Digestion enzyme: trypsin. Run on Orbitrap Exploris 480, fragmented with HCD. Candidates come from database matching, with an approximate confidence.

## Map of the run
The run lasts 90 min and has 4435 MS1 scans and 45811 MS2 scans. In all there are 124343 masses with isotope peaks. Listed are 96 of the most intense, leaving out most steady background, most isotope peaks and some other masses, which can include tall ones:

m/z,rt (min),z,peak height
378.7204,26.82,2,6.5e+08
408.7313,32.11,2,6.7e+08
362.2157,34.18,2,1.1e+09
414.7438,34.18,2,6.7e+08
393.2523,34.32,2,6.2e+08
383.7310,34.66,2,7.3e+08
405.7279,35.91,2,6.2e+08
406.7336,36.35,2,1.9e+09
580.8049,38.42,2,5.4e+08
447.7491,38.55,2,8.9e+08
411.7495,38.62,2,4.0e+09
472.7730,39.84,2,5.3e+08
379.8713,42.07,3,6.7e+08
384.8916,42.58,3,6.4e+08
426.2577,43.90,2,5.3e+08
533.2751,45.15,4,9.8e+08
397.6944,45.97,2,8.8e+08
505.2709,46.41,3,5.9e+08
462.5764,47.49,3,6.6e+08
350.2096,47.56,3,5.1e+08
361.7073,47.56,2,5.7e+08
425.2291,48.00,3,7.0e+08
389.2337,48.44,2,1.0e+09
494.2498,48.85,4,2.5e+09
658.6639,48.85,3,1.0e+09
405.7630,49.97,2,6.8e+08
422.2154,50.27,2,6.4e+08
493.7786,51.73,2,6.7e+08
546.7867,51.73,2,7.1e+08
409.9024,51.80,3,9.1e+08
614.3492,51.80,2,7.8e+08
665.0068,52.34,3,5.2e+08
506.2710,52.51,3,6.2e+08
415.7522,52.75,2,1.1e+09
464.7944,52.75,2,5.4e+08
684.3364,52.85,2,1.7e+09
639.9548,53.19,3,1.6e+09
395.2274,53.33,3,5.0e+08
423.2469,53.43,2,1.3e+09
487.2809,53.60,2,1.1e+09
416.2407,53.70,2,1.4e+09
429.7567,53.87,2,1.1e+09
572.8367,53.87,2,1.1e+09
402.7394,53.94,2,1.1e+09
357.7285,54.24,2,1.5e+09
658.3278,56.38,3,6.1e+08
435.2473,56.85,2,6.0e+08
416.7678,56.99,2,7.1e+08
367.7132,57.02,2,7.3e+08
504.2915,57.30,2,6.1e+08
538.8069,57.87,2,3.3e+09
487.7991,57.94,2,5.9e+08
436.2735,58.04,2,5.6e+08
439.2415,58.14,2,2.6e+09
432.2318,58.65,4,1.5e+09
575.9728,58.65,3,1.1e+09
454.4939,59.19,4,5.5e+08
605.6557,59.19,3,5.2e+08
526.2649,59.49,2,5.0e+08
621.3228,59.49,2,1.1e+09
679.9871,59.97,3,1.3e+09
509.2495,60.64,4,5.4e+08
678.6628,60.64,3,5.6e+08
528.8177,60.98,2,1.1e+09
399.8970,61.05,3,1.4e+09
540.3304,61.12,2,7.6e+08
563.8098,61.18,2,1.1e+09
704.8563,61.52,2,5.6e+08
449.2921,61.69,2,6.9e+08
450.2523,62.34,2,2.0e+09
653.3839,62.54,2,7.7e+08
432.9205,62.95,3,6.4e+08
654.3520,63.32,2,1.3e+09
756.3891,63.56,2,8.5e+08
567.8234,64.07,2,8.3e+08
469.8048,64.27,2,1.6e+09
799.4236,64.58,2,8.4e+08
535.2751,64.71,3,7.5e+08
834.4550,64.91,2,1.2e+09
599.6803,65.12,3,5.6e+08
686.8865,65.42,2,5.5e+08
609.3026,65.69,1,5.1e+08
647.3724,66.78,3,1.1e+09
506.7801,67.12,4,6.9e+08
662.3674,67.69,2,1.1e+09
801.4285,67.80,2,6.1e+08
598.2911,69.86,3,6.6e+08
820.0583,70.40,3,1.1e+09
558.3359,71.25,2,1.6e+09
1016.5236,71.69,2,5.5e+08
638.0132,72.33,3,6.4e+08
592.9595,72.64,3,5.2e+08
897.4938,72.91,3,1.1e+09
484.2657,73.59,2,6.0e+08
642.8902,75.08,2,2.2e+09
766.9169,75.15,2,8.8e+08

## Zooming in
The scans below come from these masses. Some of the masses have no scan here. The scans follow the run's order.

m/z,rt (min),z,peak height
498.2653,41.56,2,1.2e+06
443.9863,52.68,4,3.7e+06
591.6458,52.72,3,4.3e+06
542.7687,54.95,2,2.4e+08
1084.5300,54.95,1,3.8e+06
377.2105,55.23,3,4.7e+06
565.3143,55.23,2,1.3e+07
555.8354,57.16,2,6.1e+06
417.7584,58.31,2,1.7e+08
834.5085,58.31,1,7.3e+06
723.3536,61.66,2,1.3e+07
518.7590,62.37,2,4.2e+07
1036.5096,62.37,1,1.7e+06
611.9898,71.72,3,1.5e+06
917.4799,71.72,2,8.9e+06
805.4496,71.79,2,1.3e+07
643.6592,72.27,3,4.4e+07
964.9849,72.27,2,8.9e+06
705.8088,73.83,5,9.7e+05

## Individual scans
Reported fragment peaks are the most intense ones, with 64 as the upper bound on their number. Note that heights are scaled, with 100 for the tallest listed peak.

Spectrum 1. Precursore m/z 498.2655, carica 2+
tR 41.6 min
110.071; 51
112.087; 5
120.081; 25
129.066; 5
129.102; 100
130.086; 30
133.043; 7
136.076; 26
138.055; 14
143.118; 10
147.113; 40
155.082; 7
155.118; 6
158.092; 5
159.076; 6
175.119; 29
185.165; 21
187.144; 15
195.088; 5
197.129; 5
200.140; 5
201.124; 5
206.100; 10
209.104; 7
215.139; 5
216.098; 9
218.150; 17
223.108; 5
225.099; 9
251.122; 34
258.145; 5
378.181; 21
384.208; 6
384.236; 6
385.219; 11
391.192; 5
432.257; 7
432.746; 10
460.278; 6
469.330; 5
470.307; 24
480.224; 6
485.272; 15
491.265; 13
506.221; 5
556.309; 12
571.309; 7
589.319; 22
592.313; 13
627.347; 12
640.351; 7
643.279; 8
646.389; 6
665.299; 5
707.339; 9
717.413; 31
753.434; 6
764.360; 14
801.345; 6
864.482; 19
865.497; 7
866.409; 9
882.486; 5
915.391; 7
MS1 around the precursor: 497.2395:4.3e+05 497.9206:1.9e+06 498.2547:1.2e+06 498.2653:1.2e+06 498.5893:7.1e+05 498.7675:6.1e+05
ID: MFKEEIAK
Probability: 0.99
Ion assignments: 147.113 = y1; 218.150 = y2; 460.278 = y4; 589.319 = y5; 717.413 = y6; 864.482 = y7; 432.746 = y7++; 665.299 = b5; 129.102 = y1-H2O; 130.086 = y1-NH3; 200.140 = y2-H2O; 201.124 = y2-NH3; 571.309 = y5-H2O; 251.122 = a2; 120.081 = immonium F

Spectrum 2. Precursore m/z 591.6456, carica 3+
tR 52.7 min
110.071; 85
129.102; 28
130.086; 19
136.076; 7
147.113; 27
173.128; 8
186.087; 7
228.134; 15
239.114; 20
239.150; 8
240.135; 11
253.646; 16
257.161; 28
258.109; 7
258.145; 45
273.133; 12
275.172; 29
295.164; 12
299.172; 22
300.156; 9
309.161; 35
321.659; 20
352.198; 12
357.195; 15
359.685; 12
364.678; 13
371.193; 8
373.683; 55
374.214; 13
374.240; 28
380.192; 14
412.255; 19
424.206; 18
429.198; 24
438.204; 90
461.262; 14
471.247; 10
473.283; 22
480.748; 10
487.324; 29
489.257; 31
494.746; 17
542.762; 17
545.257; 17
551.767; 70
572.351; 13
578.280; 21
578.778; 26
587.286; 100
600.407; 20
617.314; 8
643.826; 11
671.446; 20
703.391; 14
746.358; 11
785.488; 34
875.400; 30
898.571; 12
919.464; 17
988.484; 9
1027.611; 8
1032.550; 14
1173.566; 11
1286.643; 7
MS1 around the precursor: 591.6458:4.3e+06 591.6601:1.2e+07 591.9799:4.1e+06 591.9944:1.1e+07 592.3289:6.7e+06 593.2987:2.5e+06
ID: VHGHNPVLSEMVVGAAR
Probability: 0.99
Ion assignments: 374.214 = y4; 473.283 = y5; 572.351 = y6; 703.391 = y7; 352.198 = y7++; 919.464 = y9; 1032.550 = y10; 545.257 = b5; 273.133 = b5++; 321.659 = b6++; 371.193 = b7++; 471.247 = b9++; 110.071 = immonium H

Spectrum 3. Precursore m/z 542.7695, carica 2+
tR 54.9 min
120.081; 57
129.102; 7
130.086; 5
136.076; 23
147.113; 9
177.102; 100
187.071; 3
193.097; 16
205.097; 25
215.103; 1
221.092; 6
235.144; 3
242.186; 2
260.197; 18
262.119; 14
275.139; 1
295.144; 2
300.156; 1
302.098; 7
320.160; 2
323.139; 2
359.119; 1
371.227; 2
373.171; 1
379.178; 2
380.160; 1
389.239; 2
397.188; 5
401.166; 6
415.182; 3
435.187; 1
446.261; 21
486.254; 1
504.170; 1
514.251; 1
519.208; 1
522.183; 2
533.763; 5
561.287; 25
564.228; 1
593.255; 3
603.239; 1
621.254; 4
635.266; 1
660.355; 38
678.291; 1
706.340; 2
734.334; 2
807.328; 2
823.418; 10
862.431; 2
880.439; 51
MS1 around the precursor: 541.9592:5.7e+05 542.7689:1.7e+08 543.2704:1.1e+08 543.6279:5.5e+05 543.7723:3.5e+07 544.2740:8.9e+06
ID: GFGYVDGELK
Probability: 0.99
Ion assignments: 147.113 = y1; 260.197 = y2; 389.239 = y3; 446.261 = y4; 561.287 = y5; 660.355 = y6; 823.418 = y7; 880.439 = y8; 205.097 = b2; 262.119 = b3; 129.102 = y1-H2O; 130.086 = y1-NH3; 242.186 = y2-H2O; 371.227 = y3-H2O; 862.431 = y8-H2O; 678.291 = b7-H2O; 807.328 = b8-H2O; 177.102 = a2; 533.763 = prec-H2O++; 187.071 = int(GE); 193.097 = int(GY-CO); 215.103 = int(VD); 221.092 = int(GY); 300.156 = int(GEL); 302.098 = int(DGE); 320.160 = int(GYV); 401.166 = int(VDGE); 415.182 = int(DGEL); 435.187 = int(GYVD); 120.081 = immonium F; 136.076 = immonium Y

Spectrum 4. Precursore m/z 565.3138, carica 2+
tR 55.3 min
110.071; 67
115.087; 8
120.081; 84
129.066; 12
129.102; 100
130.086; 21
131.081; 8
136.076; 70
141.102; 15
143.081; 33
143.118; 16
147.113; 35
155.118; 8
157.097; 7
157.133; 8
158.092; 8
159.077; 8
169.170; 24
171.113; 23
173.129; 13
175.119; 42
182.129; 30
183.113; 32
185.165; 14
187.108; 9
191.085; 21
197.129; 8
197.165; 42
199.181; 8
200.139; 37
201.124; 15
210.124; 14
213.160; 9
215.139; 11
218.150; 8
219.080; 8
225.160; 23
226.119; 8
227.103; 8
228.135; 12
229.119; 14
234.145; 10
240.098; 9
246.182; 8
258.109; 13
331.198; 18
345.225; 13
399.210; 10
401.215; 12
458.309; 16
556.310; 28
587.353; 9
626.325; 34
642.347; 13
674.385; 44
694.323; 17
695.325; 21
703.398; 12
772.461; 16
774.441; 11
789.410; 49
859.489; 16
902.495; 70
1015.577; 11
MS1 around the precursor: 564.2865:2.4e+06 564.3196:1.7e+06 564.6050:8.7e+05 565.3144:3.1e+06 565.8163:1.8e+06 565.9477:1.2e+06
ID: QVLDSEIGLR
Probability: 0.99
Ion assignments: 175.119 = y1; 345.225 = y3; 458.309 = y4; 587.353 = y5; 674.385 = y6; 789.410 = y7; 902.495 = y8; 228.135 = b2; 158.092 = y1-NH3; 210.124 = b2-H2O; 200.139 = a2; 556.310 = prec-H2O++

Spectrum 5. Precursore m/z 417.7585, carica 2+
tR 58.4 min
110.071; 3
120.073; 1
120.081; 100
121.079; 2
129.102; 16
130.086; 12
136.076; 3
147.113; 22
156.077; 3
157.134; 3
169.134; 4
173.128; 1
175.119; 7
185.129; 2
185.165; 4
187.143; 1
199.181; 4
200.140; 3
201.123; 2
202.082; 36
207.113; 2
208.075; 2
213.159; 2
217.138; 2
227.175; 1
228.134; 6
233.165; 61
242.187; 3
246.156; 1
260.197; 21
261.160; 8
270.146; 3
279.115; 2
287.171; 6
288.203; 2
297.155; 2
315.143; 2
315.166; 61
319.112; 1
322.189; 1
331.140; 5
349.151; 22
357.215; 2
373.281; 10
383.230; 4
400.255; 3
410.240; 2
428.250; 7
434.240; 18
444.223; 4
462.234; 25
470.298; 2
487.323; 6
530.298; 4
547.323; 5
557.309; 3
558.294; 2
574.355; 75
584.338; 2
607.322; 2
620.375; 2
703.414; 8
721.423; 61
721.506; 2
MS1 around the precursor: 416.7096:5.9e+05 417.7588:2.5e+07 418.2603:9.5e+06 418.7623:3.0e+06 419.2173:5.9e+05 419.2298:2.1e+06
ID: LFSNLIK
Probability: 0.98
Ion assignments: 147.113 = y1; 260.197 = y2; 373.281 = y3; 487.323 = y4; 574.355 = y5; 721.423 = y6; 261.160 = b2; 462.234 = b4; 129.102 = y1-H2O; 130.086 = y1-NH3; 242.187 = y2-H2O; 470.298 = y4-NH3; 703.414 = y6-H2O; 444.223 = b4-H2O; 557.309 = b5-H2O; 558.294 = b5-NH3; 233.165 = a2; 434.240 = a4; 199.181 = int(LI-CO); 200.140 = int(NL-CO); 202.082 = int(SN); 227.175 = int(LI); 228.134 = int(NL); 297.155 = int(SNL-H2O); 315.166 = int(SNL); 331.140 = int(FSN-H2O); 349.151 = int(FSN); 428.250 = int(SNLI); 120.081 = immonium F

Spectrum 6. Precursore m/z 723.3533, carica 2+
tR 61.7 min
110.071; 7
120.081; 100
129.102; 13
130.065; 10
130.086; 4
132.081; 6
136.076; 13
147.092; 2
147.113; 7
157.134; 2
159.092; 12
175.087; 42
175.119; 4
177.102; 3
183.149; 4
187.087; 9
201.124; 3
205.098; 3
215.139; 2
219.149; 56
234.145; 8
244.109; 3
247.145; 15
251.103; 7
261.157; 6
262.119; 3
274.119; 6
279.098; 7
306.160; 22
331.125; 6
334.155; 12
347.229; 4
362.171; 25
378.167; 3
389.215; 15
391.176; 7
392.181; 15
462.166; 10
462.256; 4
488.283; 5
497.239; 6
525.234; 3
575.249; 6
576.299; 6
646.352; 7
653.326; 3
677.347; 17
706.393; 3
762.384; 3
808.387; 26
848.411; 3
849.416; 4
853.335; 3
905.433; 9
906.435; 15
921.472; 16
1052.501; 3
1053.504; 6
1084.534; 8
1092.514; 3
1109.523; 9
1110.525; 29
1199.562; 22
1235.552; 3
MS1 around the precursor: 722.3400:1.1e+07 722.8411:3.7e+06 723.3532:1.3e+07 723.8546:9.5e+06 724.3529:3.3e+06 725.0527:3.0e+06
ID: FVDYLMTNDISK
Probability: 0.99
Ion assignments: 147.113 = y1; 234.145 = y2; 347.229 = y3; 462.256 = y4; 576.299 = y5; 677.347 = y6; 808.387 = y7; 921.472 = y8; 1084.534 = y9; 1199.562 = y10; 247.145 = b2; 362.171 = b3; 525.234 = b4; 129.102 = y1-H2O; 130.086 = y1-NH3; 219.149 = a2; 497.239 = a4; 201.124 = int(IS); 251.103 = int(DY-CO); 279.098 = int(DY); 331.125 = int(TND); 378.167 = int(VDY); 392.181 = int(DYL); 462.166 = int(MTND); 120.081 = immonium F; 136.076 = immonium Y

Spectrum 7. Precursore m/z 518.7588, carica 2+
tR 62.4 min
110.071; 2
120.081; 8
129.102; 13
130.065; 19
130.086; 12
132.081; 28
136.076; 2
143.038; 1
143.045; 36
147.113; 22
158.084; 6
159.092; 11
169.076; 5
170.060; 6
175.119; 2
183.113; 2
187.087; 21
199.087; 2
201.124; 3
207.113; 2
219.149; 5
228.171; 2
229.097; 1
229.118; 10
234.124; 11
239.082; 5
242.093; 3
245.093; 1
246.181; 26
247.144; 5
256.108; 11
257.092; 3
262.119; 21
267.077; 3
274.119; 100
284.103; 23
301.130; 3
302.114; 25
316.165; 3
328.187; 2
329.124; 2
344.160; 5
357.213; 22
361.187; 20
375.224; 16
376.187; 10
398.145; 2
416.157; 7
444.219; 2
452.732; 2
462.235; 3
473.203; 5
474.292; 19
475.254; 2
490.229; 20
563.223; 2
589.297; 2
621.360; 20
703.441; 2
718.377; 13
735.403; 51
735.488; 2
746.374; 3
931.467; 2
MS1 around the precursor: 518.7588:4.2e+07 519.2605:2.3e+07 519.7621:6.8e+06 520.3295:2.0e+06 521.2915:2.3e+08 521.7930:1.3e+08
ID: DWNFVEVK
Probability: 0.99
Ion assignments: 147.113 = y1; 246.181 = y2; 375.224 = y3; 474.292 = y4; 621.360 = y5; 735.403 = y6; 302.114 = b2; 416.157 = b3; 563.223 = b4; 129.102 = y1-H2O; 130.086 = y1-NH3; 228.171 = y2-H2O; 357.213 = y3-H2O; 718.377 = y6-NH3; 452.732 = y7-NH3++; 284.103 = b2-H2O; 398.145 = b3-H2O; 274.119 = a2; 201.124 = int(VE-CO); 219.149 = int(FV-CO); 229.118 = int(VE); 234.124 = int(NF-CO); 247.144 = int(FV); 262.119 = int(NF); 301.130 = int(WN); 328.187 = int(VEV); 361.187 = int(NFV); 376.187 = int(FVE); 475.254 = int(FVEV); 490.229 = int(NFVE); 120.081 = immonium F; 159.092 = immonium W

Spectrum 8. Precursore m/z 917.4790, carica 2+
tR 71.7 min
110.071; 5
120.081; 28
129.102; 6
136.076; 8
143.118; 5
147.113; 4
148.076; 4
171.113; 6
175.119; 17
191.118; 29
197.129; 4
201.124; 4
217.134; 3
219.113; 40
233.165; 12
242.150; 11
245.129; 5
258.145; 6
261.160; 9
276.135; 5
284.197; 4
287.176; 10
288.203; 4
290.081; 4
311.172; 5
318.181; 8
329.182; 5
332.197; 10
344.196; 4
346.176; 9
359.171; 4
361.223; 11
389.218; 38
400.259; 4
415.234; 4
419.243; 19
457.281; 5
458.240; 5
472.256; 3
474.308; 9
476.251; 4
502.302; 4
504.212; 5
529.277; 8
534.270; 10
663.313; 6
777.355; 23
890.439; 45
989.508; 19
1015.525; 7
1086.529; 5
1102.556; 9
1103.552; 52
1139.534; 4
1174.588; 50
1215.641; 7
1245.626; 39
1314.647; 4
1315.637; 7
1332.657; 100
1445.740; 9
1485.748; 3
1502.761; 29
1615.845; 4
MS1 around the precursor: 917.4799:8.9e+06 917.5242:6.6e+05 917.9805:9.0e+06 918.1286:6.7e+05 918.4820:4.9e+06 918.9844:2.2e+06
ID: AFIGISAANVLNEDMIR
Probability: 0.99
Ion assignments: 175.119 = y1; 288.203 = y2; 419.243 = y3; 534.270 = y4; 663.313 = y5; 777.355 = y6; 890.439 = y7; 989.508 = y8; 1103.552 = y9; 1174.588 = y10; 1245.626 = y11; 1332.657 = y12; 1445.740 = y13; 1502.761 = y14; 1615.845 = y15; 219.113 = b2; 332.197 = b3; 389.218 = b4; 502.302 = b5; 1086.529 = y9-NH3; 1314.647 = y12-H2O; 1315.637 = y12-NH3; 1485.748 = y14-NH3; 191.118 = a2; 361.223 = a4; 474.308 = a5; 143.118 = int(IG-CO); 171.113 = int(IG); 201.124 = int(IS); 233.165 = int(FI-CO); 258.145 = int(GIS); 261.160 = int(FI); 284.197 = int(IGI); 318.181 = int(FIG); 329.182 = int(GISA); 120.081 = immonium F

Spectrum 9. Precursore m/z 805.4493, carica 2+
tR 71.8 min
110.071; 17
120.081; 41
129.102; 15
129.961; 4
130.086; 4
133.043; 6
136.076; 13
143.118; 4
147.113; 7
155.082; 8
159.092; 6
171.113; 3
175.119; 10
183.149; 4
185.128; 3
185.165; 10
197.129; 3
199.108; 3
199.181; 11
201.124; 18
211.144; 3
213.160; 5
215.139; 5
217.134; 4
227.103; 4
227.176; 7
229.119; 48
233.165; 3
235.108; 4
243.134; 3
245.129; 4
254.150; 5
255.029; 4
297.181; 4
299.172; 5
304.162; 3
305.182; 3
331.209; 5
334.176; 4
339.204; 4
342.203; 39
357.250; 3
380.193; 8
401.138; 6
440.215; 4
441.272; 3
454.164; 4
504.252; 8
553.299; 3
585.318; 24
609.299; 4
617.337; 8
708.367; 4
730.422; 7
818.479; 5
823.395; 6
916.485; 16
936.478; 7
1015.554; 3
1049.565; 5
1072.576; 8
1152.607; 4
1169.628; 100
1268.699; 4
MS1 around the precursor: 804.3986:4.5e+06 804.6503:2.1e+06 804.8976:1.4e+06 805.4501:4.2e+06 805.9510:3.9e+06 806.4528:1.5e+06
ID: DLLVPGVGEIIGGSQR
Probability: 0.99
Ion assignments: 175.119 = y1; 504.252 = y5; 617.337 = y6; 730.422 = y7; 916.485 = y9; 1015.554 = y10; 1072.576 = y11; 1169.628 = y12; 585.318 = y12++; 1268.699 = y13; 229.119 = b2; 342.203 = b3; 441.272 = b4; 1152.607 = y12-NH3; 201.124 = a2; 143.118 = int(IG-CO); 155.082 = int(PG); 171.113 = int(IG); 185.165 = int(LV-CO); 197.129 = int(VP); 199.181 = int(LL-CO); 213.160 = int(LV); 215.139 = int(EI-CO); 227.176 = int(LL); 243.134 = int(EI); 254.150 = int(VPG); 440.215 = int(PGVGE); 553.299 = int(PGVGEI)

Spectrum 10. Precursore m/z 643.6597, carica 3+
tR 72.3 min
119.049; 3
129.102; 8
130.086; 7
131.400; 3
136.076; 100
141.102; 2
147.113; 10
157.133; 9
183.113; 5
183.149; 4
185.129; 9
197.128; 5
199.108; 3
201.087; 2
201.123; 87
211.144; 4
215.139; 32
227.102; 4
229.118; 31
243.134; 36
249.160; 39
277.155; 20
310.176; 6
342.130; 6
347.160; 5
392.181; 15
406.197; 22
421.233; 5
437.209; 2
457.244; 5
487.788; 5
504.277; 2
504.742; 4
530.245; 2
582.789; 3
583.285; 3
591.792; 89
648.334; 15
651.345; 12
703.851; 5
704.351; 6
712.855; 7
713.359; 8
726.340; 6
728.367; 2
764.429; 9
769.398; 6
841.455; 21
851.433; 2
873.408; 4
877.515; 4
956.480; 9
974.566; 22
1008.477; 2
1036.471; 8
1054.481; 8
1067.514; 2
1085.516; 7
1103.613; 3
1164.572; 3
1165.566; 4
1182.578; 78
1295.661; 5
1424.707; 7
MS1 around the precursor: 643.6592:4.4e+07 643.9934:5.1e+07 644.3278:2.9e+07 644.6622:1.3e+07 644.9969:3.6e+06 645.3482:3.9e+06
ID: DLYIEIPEDIRDFYK
Probability: 0.99
Ion assignments: 147.113 = y1; 310.176 = y2; 457.244 = y3; 728.367 = y5; 841.455 = y6; 421.233 = y6++; 956.480 = y7; 1085.516 = y8; 1182.578 = y9; 591.792 = y9++; 1295.661 = y10; 648.334 = y10++; 1424.707 = y11; 712.855 = y11++; 769.398 = y12++; 229.118 = b2; 392.181 = b3; 129.102 = y1-H2O; 130.086 = y1-NH3; 1067.514 = y8-H2O; 1164.572 = y9-H2O; 582.789 = y9-H2O++; 583.285 = y9-NH3++; 703.851 = y11-H2O++; 201.123 = a2; 183.149 = int(IP-CO); 199.108 = int(PE-CO); 211.144 = int(IP); 215.139 = int(IE-CO); 227.102 = int(PE); 243.134 = int(IE); 249.160 = int(LY-CO); 277.155 = int(LY); 342.130 = int(PED); 406.197 = int(YIE); 726.340 = int(PEDIRD); 136.076 = immonium Y; 704.351 = y11-H2O++ isotope; 713.359 = y11++ isotope; 1165.566 = y9-H2O isotope
Likely co-fragmented peptide: ALEPLIFELSR/2 at m/z 644.37, with 185.129 = b2; 504.277 = y4; 651.345 = y5; 764.429 = y6; 877.515 = y7; 974.566 = y8; 1103.613 = y9

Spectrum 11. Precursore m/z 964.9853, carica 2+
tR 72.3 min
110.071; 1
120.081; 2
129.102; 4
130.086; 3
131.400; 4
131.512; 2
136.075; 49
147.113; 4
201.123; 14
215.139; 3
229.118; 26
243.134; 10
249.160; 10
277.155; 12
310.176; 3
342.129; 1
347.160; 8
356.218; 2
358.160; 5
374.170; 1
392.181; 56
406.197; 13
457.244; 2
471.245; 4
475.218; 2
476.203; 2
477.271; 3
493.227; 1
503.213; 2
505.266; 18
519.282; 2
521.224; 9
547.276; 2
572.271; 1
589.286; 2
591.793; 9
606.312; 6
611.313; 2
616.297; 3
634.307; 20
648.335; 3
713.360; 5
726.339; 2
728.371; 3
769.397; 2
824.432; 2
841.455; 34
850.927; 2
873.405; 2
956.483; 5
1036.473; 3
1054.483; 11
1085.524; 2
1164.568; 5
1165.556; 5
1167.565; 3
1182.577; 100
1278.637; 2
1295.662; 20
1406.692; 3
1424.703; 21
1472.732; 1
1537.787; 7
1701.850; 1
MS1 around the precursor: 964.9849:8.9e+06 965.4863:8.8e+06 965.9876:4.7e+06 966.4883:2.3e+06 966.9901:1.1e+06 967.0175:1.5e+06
Same neutral mass as scan 10, in a different charge state and at about the same time. Shared peaks include that scan's y7, y8, y9, y9++, y10, y10++, y11 and y12++.
ID: DLYIEIPEDIRDFYK
Probability: 0.99
Ion assignments: 147.113 = y1; 310.176 = y2; 457.244 = y3; 572.271 = y4; 728.371 = y5; 841.455 = y6; 956.483 = y7; 1085.524 = y8; 1182.577 = y9; 591.793 = y9++; 1295.662 = y10; 648.335 = y10++; 1424.703 = y11; 1537.787 = y12; 769.397 = y12++; 850.927 = y13++; 229.118 = b2; 392.181 = b3; 505.266 = b4; 634.307 = b5; 1472.732 = b12; 129.102 = y1-H2O; 130.086 = y1-NH3; 824.432 = y6-NH3; 1164.568 = y9-H2O; 1165.556 = y9-NH3; 1278.637 = y10-NH3; 1406.692 = y11-H2O; 374.170 = b3-H2O; 616.297 = b5-H2O; 201.123 = a2; 477.271 = a4; 606.312 = a5; 215.139 = int(IE-CO); 243.134 = int(IE); 249.160 = int(LY-CO); 277.155 = int(LY); 342.129 = int(PED); 356.218 = int(IEI); 358.160 = int(EDI); 406.197 = int(YIE); 519.282 = int(LYIE); 611.313 = int(PEDIR); 726.339 = int(PEDIRD); 120.081 = immonium F; 136.075 = immonium Y

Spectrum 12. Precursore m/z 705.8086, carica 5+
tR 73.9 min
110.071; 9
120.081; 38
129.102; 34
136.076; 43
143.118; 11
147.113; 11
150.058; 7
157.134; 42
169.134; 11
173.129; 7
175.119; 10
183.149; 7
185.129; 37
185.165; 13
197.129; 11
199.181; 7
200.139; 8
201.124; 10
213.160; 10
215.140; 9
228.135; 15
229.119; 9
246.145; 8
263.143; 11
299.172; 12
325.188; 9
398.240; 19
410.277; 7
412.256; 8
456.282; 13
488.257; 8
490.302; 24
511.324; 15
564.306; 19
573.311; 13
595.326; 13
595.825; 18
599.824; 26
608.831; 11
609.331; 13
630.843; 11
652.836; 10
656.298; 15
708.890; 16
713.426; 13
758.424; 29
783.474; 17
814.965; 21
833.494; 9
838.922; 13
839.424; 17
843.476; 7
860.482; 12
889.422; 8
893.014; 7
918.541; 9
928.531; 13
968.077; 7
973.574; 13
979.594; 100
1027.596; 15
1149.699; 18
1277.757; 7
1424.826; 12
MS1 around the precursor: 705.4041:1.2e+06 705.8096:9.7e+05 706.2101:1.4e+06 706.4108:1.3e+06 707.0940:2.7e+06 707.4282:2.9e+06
ID: RAEHQDIRPLSIVILNLMPNKIITETQILR
Probability: 0.90
Ion assignments: 175.119 = y1; 860.482 = y7; 973.574 = y8; 713.426 = y12++; 608.831 = b10++; 708.890 = b12++; 758.424 = b13++; 814.965 = b14++; 928.531 = b16++; 599.824 = b10-H2O++; 110.071 = immonium H; 609.331 = b10++ isotope

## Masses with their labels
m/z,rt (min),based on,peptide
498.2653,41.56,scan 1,MFKEEIAK
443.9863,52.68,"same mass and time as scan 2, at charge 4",VHGHNPVLSEMVVGAAR
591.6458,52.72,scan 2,VHGHNPVLSEMVVGAAR
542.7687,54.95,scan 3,GFGYVDGELK
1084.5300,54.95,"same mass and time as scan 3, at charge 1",GFGYVDGELK
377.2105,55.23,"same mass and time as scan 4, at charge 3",QVLDSEIGLR
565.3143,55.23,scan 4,QVLDSEIGLR
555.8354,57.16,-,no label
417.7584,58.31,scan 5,LFSNLIK
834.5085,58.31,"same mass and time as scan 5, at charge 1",LFSNLIK
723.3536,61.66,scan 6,FVDYLMTNDISK
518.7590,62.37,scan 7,DWNFVEVK
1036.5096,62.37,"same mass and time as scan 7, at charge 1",DWNFVEVK
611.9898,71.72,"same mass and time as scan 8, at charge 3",AFIGISAANVLNEDMIR
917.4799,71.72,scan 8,AFIGISAANVLNEDMIR
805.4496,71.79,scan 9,DLLVPGVGEIIGGSQR
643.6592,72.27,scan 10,DLYIEIPEDIRDFYK
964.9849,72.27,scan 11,DLYIEIPEDIRDFYK
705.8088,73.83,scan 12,RAEHQDIRPLSIVILNLMPNKIITETQILR